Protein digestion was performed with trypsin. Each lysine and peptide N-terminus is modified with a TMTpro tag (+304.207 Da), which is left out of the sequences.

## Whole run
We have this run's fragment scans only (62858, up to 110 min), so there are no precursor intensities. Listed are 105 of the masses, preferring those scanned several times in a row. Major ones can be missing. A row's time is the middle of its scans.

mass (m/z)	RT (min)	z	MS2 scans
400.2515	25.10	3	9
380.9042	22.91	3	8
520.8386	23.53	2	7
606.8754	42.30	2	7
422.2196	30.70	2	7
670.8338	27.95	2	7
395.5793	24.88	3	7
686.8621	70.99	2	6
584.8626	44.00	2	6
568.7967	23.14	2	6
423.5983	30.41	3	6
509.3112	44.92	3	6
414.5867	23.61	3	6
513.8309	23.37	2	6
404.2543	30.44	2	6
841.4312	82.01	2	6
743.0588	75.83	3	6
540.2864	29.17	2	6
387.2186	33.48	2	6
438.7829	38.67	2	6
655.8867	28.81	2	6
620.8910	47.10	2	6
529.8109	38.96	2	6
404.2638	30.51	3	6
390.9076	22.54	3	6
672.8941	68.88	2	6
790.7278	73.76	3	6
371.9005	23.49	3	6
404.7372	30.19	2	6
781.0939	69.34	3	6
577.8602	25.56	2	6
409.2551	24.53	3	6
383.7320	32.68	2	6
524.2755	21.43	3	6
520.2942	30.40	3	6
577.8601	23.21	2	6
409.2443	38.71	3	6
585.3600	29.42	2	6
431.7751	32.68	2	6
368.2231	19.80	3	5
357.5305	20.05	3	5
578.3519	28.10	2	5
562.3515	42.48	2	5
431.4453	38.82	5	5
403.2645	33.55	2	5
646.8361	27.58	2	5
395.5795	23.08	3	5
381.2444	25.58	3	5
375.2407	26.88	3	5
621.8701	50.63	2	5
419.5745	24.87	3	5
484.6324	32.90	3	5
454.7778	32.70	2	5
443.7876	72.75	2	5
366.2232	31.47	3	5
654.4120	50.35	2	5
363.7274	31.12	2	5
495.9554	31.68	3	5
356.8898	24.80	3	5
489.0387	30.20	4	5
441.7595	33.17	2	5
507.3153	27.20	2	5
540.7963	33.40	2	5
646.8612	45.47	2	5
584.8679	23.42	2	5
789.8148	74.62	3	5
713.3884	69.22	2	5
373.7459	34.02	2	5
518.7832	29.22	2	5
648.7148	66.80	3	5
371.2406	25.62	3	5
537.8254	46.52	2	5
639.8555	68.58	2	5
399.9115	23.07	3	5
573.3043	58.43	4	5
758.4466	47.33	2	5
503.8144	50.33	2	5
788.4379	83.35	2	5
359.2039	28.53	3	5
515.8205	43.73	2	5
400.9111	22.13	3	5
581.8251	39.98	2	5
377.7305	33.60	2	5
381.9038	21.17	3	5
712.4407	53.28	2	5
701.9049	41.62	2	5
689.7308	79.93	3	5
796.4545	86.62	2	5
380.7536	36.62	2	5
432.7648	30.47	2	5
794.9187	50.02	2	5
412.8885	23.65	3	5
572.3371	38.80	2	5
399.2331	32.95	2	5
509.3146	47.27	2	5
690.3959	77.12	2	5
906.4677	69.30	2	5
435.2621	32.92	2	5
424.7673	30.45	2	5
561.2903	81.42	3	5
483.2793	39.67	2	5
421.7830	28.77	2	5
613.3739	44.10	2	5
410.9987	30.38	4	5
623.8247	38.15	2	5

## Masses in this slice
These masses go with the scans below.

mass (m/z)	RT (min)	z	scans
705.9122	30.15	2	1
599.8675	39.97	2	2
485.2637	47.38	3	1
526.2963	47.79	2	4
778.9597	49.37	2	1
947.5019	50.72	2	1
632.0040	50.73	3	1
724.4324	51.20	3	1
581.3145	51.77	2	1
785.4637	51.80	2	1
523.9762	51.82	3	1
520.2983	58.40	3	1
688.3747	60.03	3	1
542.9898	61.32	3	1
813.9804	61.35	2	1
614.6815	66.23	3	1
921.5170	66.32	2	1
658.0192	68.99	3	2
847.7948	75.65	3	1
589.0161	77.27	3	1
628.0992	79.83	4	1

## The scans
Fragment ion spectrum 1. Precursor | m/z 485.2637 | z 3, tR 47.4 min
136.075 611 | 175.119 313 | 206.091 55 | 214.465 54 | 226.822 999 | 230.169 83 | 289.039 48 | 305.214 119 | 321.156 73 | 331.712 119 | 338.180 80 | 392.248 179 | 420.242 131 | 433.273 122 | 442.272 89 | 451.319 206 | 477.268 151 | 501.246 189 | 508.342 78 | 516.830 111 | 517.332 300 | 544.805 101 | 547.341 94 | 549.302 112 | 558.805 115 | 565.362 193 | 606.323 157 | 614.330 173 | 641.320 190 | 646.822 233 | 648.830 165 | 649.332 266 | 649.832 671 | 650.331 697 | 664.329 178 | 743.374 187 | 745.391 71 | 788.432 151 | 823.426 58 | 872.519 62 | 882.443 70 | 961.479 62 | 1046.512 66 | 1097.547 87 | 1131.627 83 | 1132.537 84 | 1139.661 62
Matches:
- SYRELYYR, 0.99
Fragment ions:
* 175.12 = y1 +R
* 338.18 = y2 +Y
* 501.25 = y3 +Y
* 614.33 = y4 +L
* 743.37 = y5 +E
* 392.25 = b1 +S
* 477.27 = b5(2+)
* 558.81 = b6(2+) +Y
* 321.16 = y2-NH3
* 882.44 = y6-NH3
* 823.43 = b4-NH3
* 136.08 = imm(Y)
* 305.21 = tag ion

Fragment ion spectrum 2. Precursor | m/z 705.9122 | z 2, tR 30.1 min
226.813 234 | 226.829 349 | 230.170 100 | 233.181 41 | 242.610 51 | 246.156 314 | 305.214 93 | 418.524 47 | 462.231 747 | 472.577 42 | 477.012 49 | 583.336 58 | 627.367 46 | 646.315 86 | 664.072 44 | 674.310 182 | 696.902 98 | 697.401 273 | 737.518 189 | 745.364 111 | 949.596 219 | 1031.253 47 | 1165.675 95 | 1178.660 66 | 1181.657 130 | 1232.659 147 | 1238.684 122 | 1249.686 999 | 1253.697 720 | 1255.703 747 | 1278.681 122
Matches:
- KPDSEAR, 0.65
- something unlisted, 0.35
Fragment ions:
* 246.16 = y2 +AR
* 462.23 = y4 +SE
* 674.31 = y6 +PD
* 737.52 = b1 +K
* 949.60 = b3 +PD
* 1165.68 = b5 +SE
* 583.34 = b5(2+)
* 696.90 = precursor-H2O(2+)
* 697.40 = precursor-NH3(2+)
* 305.21 = tag ion

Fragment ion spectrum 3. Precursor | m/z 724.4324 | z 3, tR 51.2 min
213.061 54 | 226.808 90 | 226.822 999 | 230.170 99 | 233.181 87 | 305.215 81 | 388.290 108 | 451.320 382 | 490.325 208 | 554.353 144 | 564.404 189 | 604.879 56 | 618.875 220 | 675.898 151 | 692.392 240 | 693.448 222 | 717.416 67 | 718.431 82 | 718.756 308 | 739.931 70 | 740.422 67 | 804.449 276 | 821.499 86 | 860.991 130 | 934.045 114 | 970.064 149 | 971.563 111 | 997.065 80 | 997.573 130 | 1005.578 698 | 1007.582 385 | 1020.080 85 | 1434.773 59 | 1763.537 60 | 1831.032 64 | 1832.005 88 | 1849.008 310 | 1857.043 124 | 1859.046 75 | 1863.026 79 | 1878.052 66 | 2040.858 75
Matches:
- KLEQENQELK, 0.99
Fragment ions:
* 451.32 = y1 +K
* 564.40 = y2 +L
* 693.45 = y3 +E
* 821.50 = y4 +Q
* 1434.77 = y9
* 490.33 = b3(2+) +KLE
* 554.35 = b4(2+) +Q
* 618.88 = b5(2+) +E
* 675.90 = b6(2+) +N
* 739.93 = b7(2+) +Q
* 804.45 = b8(2+) +E
* 860.99 = b9(2+) +L
* 718.43 = precursor-H2O(3+)
* 718.76 = precursor-NH3(3+)
* 305.22 = tag ion

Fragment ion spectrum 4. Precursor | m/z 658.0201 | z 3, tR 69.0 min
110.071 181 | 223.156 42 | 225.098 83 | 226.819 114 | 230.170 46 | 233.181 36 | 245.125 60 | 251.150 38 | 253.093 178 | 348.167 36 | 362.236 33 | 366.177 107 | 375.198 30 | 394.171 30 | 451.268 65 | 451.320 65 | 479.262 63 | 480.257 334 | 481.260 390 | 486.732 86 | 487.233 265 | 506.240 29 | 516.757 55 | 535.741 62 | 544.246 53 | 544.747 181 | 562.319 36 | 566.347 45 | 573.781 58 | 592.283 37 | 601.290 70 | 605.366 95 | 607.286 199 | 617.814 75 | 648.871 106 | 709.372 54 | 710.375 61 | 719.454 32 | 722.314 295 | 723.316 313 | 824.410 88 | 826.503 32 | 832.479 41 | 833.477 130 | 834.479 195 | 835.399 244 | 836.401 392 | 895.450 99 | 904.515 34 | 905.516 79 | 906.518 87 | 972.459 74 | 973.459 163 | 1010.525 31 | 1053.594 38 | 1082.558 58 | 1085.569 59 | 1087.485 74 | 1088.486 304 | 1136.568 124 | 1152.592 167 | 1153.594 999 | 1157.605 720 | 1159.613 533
Matches:
- GEAFDAHNFLDK, 0.90
Fragment ions:
* 451.32 = y1 +K
* 566.35 = y2 +D
* 826.50 = y4 +FL
* 362.24 = b1 +G
* 562.32 = b3 +EA
* 824.41 = b5 +FD
* 895.45 = b6 +A
* 516.76 = b7(2+) +H
* 573.78 = b8(2+) +N
* 110.07 = imm(H)

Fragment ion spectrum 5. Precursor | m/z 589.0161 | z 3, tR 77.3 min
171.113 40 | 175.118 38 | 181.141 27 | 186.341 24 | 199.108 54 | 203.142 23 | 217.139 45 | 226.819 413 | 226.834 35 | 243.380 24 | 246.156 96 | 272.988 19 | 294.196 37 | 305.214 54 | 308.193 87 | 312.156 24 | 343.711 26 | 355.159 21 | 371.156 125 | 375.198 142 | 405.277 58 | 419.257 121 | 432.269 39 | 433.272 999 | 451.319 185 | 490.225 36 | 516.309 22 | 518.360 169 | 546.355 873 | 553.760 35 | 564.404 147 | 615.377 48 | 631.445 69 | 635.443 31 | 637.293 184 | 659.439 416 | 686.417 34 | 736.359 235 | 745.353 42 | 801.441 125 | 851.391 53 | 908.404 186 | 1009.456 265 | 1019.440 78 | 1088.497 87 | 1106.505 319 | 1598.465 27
Matches:
- NPVADLDTALK, 0.90
Fragment ions:
* 451.32 = y1 +K
* 564.40 = y2 +L
* 635.44 = y3 +A
* 419.26 = b1 +N
* 516.31 = b2 +P
* 615.38 = b3 +V
* 686.42 = b4 +A
* 801.44 = b5 +D
* 305.21 = tag ion
Likely interfering peptide: QLLPTGDVFDEAR/3 at m/z 588.99, with y1 175.12, y2 246.16, y3 375.20, y4 490.23, b2 546.36, y5 637.29, b3 659.44, y6 736.36, y7 851.39, y8 908.40, y9 1009.46, y10 1106.51

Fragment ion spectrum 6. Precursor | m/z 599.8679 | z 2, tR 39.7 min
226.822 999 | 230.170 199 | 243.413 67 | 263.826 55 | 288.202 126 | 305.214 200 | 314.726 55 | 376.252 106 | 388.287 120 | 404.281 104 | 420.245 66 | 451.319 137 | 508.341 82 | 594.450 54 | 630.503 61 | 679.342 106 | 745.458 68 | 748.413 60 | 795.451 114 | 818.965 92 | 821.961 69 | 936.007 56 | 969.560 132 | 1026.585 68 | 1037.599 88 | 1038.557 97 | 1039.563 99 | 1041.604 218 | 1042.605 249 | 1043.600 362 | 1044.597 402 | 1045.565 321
Matches: unidentified

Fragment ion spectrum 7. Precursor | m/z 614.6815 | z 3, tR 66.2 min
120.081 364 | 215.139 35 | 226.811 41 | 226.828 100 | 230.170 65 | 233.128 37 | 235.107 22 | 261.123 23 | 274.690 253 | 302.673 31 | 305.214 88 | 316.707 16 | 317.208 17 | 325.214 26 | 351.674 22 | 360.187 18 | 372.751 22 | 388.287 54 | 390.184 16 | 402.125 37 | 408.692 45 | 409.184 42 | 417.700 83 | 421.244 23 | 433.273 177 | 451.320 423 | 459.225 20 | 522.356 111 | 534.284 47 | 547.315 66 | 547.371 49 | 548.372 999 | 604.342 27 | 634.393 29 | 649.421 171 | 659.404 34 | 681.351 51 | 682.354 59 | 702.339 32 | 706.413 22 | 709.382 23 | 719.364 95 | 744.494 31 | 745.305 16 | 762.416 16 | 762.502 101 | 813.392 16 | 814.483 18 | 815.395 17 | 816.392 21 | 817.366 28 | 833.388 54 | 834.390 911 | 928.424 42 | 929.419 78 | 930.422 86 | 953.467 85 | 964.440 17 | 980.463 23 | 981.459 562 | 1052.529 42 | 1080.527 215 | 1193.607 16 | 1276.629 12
Matches:
- QNGDDFVLTPK, 0.99
Fragment ions:
* 451.32 = y1 +K
* 548.37 = y2 +P
* 274.69 = y2(2+)
* 649.42 = y3 +T
* 325.21 = y3(2+)
* 762.50 = y4 +L
* 433.27 = b1 +Q
* 547.32 = b2 +N
* 604.34 = b3 +G
* 719.36 = b4 +D
* 834.39 = b5 +D
* 981.46 = b6 +F
* 1080.53 = b7 +V
* 1193.61 = b8 +L
* 744.49 = y4-H2O
* 372.75 = y4-H2O(2+)
* 702.34 = b4-NH3
* 817.37 = b5-NH3
* 964.44 = b6-NH3
* 953.47 = a6
* 1052.53 = a7
* 215.14 = internal LT
* 402.13 = internal NGDD
* 120.08 = imm(F)
* 305.21 = tag ion

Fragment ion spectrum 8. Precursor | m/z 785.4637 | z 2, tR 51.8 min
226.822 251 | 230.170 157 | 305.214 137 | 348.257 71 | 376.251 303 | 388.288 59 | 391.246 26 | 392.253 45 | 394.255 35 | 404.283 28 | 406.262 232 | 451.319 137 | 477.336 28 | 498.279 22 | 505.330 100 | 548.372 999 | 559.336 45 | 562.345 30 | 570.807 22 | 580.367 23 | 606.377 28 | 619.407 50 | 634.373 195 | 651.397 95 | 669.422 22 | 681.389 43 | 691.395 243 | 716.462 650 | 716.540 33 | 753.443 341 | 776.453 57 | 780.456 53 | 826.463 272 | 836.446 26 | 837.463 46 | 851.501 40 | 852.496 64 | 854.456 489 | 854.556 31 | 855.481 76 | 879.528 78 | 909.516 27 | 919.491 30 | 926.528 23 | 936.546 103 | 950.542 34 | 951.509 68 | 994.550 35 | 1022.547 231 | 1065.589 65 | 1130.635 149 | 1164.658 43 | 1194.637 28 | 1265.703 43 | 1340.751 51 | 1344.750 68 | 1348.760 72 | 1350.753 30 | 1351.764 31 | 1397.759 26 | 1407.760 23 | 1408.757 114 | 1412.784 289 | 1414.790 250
Matches:
- TVEGYPAPK, 0.99
Fragment ions:
* 451.32 = y1 +K
* 548.37 = y2 +P
* 619.41 = y3 +A
* 716.46 = y4 +P
* 879.53 = y5 +Y
* 936.55 = y6 +G
* 1065.59 = y7 +E
* 1164.66 = y8 +V
* 406.26 = b1 +T
* 505.33 = b2 +V
* 634.37 = b3 +E
* 691.40 = b4 +G
* 854.46 = b5 +Y
* 951.51 = b6 +P
* 1022.55 = b7 +A
* 836.45 = b5-H2O
* 477.34 = a2
* 606.38 = a3
* 826.46 = a5
* 994.55 = a7
* 776.45 = precursor-H2O(2+)
* 305.21 = tag ion
Likely interfering peptide: APM[Oxidation]IADAEK/2 at m/z 785.44, with y3 651.40, y5 837.46, b6 919.49, y6 950.54, y8 1194.64

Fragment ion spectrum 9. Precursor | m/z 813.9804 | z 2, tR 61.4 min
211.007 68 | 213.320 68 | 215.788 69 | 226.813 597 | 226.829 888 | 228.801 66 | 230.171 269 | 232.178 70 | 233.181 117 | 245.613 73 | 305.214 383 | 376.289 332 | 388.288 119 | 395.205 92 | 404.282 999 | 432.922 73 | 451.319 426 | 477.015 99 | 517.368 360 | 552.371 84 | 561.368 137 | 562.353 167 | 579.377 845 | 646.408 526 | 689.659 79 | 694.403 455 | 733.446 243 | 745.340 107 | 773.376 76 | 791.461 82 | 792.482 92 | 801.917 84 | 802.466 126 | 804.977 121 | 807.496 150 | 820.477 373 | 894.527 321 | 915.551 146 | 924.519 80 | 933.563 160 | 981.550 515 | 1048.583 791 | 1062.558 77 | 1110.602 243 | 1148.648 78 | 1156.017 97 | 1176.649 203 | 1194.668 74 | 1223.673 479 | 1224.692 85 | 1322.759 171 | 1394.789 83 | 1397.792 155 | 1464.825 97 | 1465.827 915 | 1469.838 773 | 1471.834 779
Matches:
- VLESSIDQK, 0.99
Fragment ions:
* 451.32 = y1 +K
* 579.38 = y2 +Q
* 694.40 = y3 +D
* 807.50 = y4 +I
* 894.53 = y5 +S
* 981.55 = y6 +S
* 1110.60 = y7 +E
* 1223.67 = y8 +L
* 404.28 = b1 +V
* 517.37 = b2 +L
* 646.41 = b3 +E
* 733.45 = b4 +S
* 820.48 = b5 +S
* 933.56 = b6 +I
* 1048.58 = b7 +D
* 1176.65 = b8 +Q
* 561.37 = y2-H2O
* 562.35 = y2-NH3
* 802.47 = b5-H2O
* 915.55 = b6-H2O
* 376.29 = a1
* 792.48 = a5
* 1148.65 = a8
* 804.98 = precursor-H2O(2+)
* 305.21 = tag ion

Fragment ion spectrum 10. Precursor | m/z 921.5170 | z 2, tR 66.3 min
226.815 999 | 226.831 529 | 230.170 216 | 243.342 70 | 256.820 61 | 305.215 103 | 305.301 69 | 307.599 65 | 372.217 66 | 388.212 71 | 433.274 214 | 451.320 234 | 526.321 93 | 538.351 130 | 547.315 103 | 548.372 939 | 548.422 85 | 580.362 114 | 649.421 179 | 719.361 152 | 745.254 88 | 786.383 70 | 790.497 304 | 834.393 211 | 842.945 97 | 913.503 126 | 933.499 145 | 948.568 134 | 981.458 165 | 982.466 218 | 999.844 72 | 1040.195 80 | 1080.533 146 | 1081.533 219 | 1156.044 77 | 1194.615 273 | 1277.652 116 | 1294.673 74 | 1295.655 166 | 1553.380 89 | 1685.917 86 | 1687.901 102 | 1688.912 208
Same neutral mass as scan 7, at another charge and at about the same time. The peaks in common include scan 7's b2, b4, b5, b6, b7, y1, y2 and y3.
Matches:
- QNGDDFVLTPK, 0.99
Fragment ions:
* 451.32 = y1 +K
* 548.37 = y2 +P
* 649.42 = y3 +T
* 433.27 = b1 +Q
* 547.32 = b2 +N
* 719.36 = b4 +GD
* 834.39 = b5 +D
* 981.46 = b6 +F
* 1080.53 = b7 +V
* 1294.67 = b9 +LT
* 305.22 = tag ion

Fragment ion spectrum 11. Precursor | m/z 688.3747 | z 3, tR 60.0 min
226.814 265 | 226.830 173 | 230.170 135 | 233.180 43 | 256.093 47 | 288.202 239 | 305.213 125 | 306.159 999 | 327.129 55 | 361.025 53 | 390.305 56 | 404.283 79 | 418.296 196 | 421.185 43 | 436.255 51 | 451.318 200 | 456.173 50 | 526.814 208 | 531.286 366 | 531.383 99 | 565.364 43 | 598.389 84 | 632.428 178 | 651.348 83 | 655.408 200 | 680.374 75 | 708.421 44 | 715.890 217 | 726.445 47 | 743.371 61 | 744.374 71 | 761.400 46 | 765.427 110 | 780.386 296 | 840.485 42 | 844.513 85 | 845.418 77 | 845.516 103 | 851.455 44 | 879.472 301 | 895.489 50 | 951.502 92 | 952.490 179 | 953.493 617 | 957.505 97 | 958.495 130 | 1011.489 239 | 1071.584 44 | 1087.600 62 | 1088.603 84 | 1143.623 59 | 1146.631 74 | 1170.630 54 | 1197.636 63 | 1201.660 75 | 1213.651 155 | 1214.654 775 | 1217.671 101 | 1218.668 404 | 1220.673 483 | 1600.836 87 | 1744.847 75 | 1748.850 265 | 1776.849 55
Matches:
- AKEDYSGAVLDMR, 0.99
Fragment ions:
* 306.16 = y2 +MR
* 421.19 = y3 +D
* 761.40 = y7
* 1011.49 = y9 +YS
* 526.81 = b4(2+)
* 680.37 = b7(2+) +YSG
* 715.89 = b8(2+) +A
* 765.43 = b9(2+) +V
* 879.47 = b11(2+) +LD
* 744.37 = y7-NH3
* 305.21 = tag ion
Likely interfering peptide: MTNEVGDTANAGFK/3 at m/z 688.36, with y1 451.32, y2 598.39, b3 651.35, y3 655.41, y4 726.45, b4 780.39, y5 840.49

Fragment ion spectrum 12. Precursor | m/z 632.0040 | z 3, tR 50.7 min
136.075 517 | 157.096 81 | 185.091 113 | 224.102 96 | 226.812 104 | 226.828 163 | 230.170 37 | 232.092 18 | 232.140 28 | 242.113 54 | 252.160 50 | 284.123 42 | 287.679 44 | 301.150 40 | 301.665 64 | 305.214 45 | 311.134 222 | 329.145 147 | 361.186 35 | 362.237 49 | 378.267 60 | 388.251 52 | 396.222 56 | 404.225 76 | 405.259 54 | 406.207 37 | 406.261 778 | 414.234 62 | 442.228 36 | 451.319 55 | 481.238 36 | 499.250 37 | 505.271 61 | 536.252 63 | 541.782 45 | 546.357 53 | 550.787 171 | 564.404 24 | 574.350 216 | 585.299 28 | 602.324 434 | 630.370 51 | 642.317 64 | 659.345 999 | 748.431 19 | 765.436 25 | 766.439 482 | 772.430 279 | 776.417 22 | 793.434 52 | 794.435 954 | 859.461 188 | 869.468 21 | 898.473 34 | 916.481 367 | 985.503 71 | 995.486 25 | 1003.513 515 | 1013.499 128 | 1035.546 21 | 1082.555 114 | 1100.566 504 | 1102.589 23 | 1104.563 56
Matches:
- TPAGYPSGSLGPTTAGR, 0.99
Fragment ions:
* 232.14 = y2 +GR
* 404.23 = y4 +TA
* 505.27 = y5 +T
* 602.32 = y6 +P
* 301.67 = y6(2+)
* 659.35 = y7 +G
* 772.43 = y8 +L
* 859.46 = y9 +S
* 916.48 = y10 +G
* 1003.51 = y11 +S
* 1100.57 = y12 +P
* 550.79 = y12(2+)
* 406.26 = b1 +T
* 574.35 = b3 +PA
* 794.44 = b5 +GY
* 1035.55 = b8 +PSG
* 585.30 = y6-NH3
* 642.32 = y7-NH3
* 898.47 = y10-H2O
* 985.50 = y11-H2O
* 1082.56 = y12-H2O
* 541.78 = y12-H2O(2+)
* 776.42 = b5-H2O
* 1104.56 = b9-H2O
* 378.27 = a1
* 546.36 = a3
* 766.44 = a5
* 157.10 = internal PS-CO
* 185.09 = internal PS
* 224.10 = internal PSG-H2O
* 232.09 = internal SGS
* 242.11 = internal PSG
* 329.15 = internal PSGS
* 442.23 = internal PSGSL
* 499.25 = internal PSGSLG
* 136.08 = imm(Y)
* 305.21 = tag ion

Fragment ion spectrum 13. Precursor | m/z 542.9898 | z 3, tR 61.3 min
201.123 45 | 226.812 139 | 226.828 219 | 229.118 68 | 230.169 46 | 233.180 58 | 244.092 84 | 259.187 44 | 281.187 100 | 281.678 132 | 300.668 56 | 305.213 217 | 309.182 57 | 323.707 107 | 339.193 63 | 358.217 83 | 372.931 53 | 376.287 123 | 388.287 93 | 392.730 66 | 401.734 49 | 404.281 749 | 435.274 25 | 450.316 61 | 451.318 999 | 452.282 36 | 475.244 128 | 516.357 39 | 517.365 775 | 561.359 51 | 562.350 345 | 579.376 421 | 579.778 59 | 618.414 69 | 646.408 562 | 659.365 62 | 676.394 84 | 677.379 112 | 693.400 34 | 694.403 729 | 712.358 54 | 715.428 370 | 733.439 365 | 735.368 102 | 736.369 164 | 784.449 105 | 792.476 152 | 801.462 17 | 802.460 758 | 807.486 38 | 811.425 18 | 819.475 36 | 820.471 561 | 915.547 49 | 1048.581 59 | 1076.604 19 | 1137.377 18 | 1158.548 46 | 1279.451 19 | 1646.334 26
Same neutral mass as scan 9, in a different charge state and at about the same time. Shared peaks include scan 9's b3, b4, b5, b7, y1, y2, y3 and y4.
Matches:
- VLESSIDQK, 0.99
Fragment ions:
* 451.32 = y1 +K
* 579.38 = y2 +Q
* 694.40 = y3 +D
* 807.49 = y4 +I
* 404.28 = b1 +V
* 517.37 = b2 +L
* 646.41 = b3 +E
* 733.44 = b4 +S
* 820.47 = b5 +S
* 1048.58 = b7 +ID
* 562.35 = y2-NH3
* 281.68 = y2-NH3(2+)
* 676.39 = y3-H2O
* 677.38 = y3-NH3
* 339.19 = y3-NH3(2+)
* 715.43 = b4-H2O
* 802.46 = b5-H2O
* 915.55 = b6-H2O
* 376.29 = a1
* 618.41 = a3
* 792.48 = a5
* 201.12 = internal SI
* 229.12 = internal ID
* 244.09 = internal DQ
* 305.21 = tag ion

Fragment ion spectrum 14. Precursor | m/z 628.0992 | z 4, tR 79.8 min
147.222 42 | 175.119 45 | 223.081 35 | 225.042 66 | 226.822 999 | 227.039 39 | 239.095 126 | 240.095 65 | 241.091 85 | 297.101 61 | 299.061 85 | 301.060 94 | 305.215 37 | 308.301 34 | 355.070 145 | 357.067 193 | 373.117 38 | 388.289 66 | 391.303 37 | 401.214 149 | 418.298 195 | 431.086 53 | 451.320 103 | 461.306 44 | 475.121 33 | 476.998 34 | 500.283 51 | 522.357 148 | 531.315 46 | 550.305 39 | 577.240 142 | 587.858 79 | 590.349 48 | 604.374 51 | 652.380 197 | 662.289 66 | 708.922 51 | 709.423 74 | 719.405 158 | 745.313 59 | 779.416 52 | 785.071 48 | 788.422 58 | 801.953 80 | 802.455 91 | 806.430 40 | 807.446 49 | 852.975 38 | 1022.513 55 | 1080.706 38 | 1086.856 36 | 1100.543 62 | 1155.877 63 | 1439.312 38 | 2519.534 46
Matches:
- IWDSTDALELKEVPER, 0.99
Fragment ions:
* 175.12 = y1 +R
* 401.21 = y3 +PE
* 500.28 = y4 +V
* 531.32 = y6(2+) +KE
* 587.86 = y7(2+) +L
* 652.38 = y8(2+) +E
* 708.92 = y9(2+) +L
* 801.95 = y11(2+) +DA
* 418.30 = b1 +I
* 604.37 = b2 +W
* 719.41 = b3 +D
* 806.43 = b4 +S
* 1022.51 = b6 +TD
* 788.42 = b4-H2O
* 305.22 = tag ion
* 709.42 = y9(2+) iso1
* 802.46 = y11(2+) iso1

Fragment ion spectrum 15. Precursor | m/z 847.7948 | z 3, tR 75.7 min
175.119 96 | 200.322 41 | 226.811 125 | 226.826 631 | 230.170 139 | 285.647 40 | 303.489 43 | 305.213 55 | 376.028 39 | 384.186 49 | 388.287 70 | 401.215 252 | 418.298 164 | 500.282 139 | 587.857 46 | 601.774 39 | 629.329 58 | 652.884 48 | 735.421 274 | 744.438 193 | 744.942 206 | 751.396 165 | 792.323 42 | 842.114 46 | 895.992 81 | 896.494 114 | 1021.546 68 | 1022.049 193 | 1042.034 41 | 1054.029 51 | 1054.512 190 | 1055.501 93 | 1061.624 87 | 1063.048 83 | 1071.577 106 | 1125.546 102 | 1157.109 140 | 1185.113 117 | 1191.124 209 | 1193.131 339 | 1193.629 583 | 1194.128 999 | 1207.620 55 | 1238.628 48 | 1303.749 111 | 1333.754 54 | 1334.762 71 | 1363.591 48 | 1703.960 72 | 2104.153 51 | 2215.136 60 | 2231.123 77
Compared with scan 14, the neutral mass is about 31.99 Da heavier. Recurring here: scan 14's b1, y1, y3, y4 and y7(2+). Moved by the same mass: that scan's b3 to 751.40, b6 to 1054.51.
Matches:
- IW[Dioxidation]DSTDALELKEVPER, 0.90
Fragment ions:
* 175.12 = y1 +R
* 401.22 = y3 +PE
* 500.28 = y4 +V
* 629.33 = y5 +E
* 1061.62 = y6 +K
* 587.86 = y7(2+) +L
* 1303.75 = y8 +E
* 744.44 = y10(2+) +AL
* 1703.96 = y12 +TD
* 895.99 = y13(2+) +S
* 418.30 = b1 +I
* 751.40 = b3 +W[Dioxidation]D
* 1054.51 = b6 +STD
* 1125.55 = b7 +A
* 1238.63 = b8 +L
* 1021.55 = b12(2+)
* 384.19 = y3-NH3
* 735.42 = y10-H2O(2+)
* 1054.03 = y15-NH3(2+)
* 842.11 = precursor-NH3(3+)
* 305.21 = tag ion
* 744.94 = y10(2+) iso1
* 896.49 = y13(2+) iso1

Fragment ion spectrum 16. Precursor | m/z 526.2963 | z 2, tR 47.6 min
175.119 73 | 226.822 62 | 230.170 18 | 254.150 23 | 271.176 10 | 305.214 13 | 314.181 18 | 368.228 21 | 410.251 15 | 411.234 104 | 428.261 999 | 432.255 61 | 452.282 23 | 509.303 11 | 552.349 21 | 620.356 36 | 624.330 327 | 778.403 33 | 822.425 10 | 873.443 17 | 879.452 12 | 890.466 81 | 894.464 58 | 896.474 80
Matches:
- FGDPGVR, 0.98
Fragment ions:
* 175.12 = y1 +R
* 428.26 = y4 +PGV
* 452.28 = b1 +F
* 509.30 = b2 +G
* 624.33 = b3 +D
* 778.40 = b5 +PG
* 314.18 = y3-NH3
* 410.25 = y4-H2O
* 411.23 = y4-NH3
* 254.15 = internal PGV
* 305.21 = tag ion

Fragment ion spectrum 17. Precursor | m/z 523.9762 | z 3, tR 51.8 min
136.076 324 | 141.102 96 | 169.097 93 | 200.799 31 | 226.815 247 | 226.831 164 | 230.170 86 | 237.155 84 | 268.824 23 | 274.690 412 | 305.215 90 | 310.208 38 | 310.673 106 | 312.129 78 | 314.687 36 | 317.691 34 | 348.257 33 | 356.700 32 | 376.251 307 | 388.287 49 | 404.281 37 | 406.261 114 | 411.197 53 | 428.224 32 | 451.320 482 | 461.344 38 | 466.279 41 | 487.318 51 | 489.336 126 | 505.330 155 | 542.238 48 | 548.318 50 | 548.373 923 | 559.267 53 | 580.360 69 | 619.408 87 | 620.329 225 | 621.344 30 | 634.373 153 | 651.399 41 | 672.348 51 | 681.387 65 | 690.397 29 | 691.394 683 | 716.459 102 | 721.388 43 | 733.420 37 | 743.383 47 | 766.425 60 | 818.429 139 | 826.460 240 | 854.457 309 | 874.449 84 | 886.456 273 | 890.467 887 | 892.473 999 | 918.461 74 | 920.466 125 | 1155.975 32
The same neutral mass as scan 8, at another charge and at about the same time. Shared peaks include scan 8's b2, b3, b4, b5, y1, y2, y3 and y4.
Matches:
- TVEGYPAPK, 0.99
Fragment ions:
* 451.32 = y1 +K
* 548.37 = y2 +P
* 274.69 = y2(2+)
* 619.41 = y3 +A
* 310.21 = y3(2+)
* 716.46 = y4 +P
* 406.26 = b1 +T
* 505.33 = b2 +V
* 634.37 = b3 +E
* 691.39 = b4 +G
* 854.46 = b5 +Y
* 487.32 = b2-H2O
* 826.46 = a5
* 141.10 = internal PA-CO
* 169.10 = internal PA
* 136.08 = imm(Y)
* 305.22 = tag ion

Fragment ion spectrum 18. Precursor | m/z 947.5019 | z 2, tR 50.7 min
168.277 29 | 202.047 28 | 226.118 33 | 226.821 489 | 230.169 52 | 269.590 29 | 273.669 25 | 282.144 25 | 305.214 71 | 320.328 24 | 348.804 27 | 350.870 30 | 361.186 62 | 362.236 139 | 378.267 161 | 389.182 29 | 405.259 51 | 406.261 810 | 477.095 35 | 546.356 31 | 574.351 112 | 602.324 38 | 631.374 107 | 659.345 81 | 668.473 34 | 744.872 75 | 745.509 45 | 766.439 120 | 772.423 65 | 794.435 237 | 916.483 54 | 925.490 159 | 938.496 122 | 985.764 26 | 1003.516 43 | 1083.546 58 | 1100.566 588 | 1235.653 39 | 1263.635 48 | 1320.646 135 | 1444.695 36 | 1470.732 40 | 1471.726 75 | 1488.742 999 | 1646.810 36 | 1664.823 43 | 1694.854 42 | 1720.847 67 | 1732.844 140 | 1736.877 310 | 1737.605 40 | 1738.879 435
The same neutral mass as scan 12, in a different charge state and at about the same time. The peaks in common include that scan's b3, b5, y6, y7, y8, y10, y11 and y12.
Matches:
- TPAGYPSGSLGPTTAGR, 0.99
Fragment ions:
* 602.32 = y6
* 659.35 = y7 +G
* 772.42 = y8 +L
* 916.48 = y10 +GS
* 1003.52 = y11 +S
* 1100.57 = y12 +P
* 1263.64 = y13 +Y
* 1320.65 = y14 +G
* 1488.74 = y16 +PA
* 744.87 = y16(2+)
* 406.26 = b1 +T
* 574.35 = b3 +PA
* 631.37 = b4 +G
* 794.44 = b5 +Y
* 1235.65 = b10
* 1083.55 = y12-NH3
* 1470.73 = y16-H2O
* 1471.73 = y16-NH3
* 378.27 = a1
* 546.36 = a3
* 766.44 = a5
* 938.50 = precursor-H2O(2+)
* 226.12 = internal PAG
* 389.18 = internal PAGY
* 305.21 = tag ion

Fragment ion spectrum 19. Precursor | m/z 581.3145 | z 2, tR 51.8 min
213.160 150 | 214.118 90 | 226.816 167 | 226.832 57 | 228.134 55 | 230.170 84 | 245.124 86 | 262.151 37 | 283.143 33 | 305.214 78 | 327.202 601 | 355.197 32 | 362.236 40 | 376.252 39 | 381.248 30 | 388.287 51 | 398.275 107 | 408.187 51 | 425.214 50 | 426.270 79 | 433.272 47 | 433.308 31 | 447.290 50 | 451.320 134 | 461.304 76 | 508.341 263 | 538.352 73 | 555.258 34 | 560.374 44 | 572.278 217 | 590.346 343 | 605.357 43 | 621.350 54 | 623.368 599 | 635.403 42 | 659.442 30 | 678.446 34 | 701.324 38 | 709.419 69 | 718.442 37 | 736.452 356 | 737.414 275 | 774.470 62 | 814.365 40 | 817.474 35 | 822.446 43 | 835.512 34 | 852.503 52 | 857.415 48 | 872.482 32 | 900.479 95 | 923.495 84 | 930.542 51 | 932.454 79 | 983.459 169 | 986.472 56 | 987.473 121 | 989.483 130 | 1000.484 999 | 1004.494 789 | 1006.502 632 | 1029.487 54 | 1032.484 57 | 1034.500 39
Matches:
- GVEFYSR, 0.99
Fragment ions:
* 262.15 = y2 +SR
* 425.21 = y3 +Y
* 572.28 = y4 +F
* 701.32 = y5 +E
* 362.24 = b1 +G
* 461.30 = b2 +V
* 590.35 = b3 +E
* 737.41 = b4 +F
* 900.48 = b5 +Y
* 245.12 = y2-NH3
* 408.19 = y3-NH3
* 555.26 = y4-NH3
* 433.31 = a2
* 709.42 = a4
* 872.48 = a5
* 305.21 = tag ion

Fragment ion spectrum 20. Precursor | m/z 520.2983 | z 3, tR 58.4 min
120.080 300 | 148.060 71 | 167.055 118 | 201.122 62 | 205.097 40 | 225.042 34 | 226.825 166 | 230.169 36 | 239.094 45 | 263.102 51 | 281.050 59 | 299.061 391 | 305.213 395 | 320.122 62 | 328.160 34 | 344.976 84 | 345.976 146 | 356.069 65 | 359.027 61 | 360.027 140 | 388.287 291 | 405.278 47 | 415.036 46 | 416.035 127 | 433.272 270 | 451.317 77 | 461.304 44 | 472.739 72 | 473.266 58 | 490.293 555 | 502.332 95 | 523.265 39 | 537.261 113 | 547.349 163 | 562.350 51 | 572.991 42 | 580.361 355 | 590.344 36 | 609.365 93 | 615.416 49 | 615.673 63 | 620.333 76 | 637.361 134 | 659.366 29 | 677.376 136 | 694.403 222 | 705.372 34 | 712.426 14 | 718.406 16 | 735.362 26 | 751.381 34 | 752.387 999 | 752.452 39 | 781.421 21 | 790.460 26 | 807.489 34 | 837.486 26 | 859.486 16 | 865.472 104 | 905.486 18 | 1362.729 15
Matches:
- QGFDLNKE, 0.90
Fragment ions:
* 148.06 = y1 +E
* 580.36 = y2 +K
* 694.40 = y3 +N
* 807.49 = y4 +L
* 433.27 = b1 +Q
* 490.29 = b2 +G
* 637.36 = b3 +F
* 752.39 = b4 +D
* 865.47 = b5 +L
* 562.35 = y2-H2O
* 677.38 = y3-NH3
* 790.46 = y4-NH3
* 905.49 = y5-NH3
* 473.27 = b2-NH3
* 620.33 = b3-NH3
* 735.36 = b4-NH3
* 405.28 = a1
* 609.37 = a3
* 205.10 = internal GF
* 263.10 = internal FD
* 320.12 = internal GFD
* 547.35 = internal NK
* 120.08 = imm(F)
* 305.21 = tag ion

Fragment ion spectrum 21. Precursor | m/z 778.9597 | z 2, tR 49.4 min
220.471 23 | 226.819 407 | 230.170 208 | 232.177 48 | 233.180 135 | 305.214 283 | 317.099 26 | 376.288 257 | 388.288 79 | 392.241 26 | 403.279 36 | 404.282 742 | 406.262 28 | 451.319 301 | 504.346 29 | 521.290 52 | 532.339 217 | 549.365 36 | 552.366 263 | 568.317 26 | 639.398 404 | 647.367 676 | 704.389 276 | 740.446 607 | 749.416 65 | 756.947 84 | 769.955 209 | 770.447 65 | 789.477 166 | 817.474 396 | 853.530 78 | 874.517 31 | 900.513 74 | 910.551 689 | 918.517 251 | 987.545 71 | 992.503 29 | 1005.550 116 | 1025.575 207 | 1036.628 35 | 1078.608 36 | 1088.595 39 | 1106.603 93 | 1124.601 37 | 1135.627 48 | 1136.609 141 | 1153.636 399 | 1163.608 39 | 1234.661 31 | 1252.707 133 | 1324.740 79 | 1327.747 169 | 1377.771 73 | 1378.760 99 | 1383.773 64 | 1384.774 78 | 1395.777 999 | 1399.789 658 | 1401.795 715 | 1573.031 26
Matches:
- VQDGITSTK, 0.99
Fragment ions:
* 451.32 = y1 +K
* 552.37 = y2 +T
* 639.40 = y3 +S
* 740.45 = y4 +T
* 853.53 = y5 +I
* 910.55 = y6 +G
* 1025.58 = y7 +D
* 1153.64 = y8 +Q
* 404.28 = b1 +V
* 532.34 = b2 +Q
* 647.37 = b3 +D
* 704.39 = b4 +G
* 817.47 = b5 +I
* 918.52 = b6 +T
* 1005.55 = b7 +S
* 1106.60 = b8 +T
* 1135.63 = y8-H2O
* 1136.61 = y8-NH3
* 568.32 = y8-H2O(2+)
* 900.51 = b6-H2O
* 987.55 = b7-H2O
* 1088.60 = b8-H2O
* 376.29 = a1
* 504.35 = a2
* 789.48 = a5
* 1078.61 = a8
* 769.96 = precursor-H2O(2+)
* 770.45 = precursor-NH3(2+)
* 305.21 = tag ion

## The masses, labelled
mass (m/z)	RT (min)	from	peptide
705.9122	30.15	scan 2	KPDSEAR (uncertain)
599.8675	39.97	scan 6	no label
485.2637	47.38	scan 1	SYRELYYR
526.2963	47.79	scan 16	FGDPGVR
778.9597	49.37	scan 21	VQDGITSTK
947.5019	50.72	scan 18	TPAGYPSGSLGPTTAGR
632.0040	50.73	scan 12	TPAGYPSGSLGPTTAGR
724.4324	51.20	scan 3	KLEQENQELK
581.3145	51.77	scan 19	GVEFYSR
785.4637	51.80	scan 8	TVEGYPAPK
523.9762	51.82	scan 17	TVEGYPAPK
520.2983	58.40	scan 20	QGFDLNKE
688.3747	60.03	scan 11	AKEDYSGAVLDMR
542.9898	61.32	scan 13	VLESSIDQK
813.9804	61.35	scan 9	VLESSIDQK
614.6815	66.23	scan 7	QNGDDFVLTPK
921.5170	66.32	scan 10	QNGDDFVLTPK
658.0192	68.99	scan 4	GEAFDAHNFLDK
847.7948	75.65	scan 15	IW[Dioxidation]DSTDALELKEVPER
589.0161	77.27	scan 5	NPVADLDTALK
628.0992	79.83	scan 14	IWDSTDALELKEVPER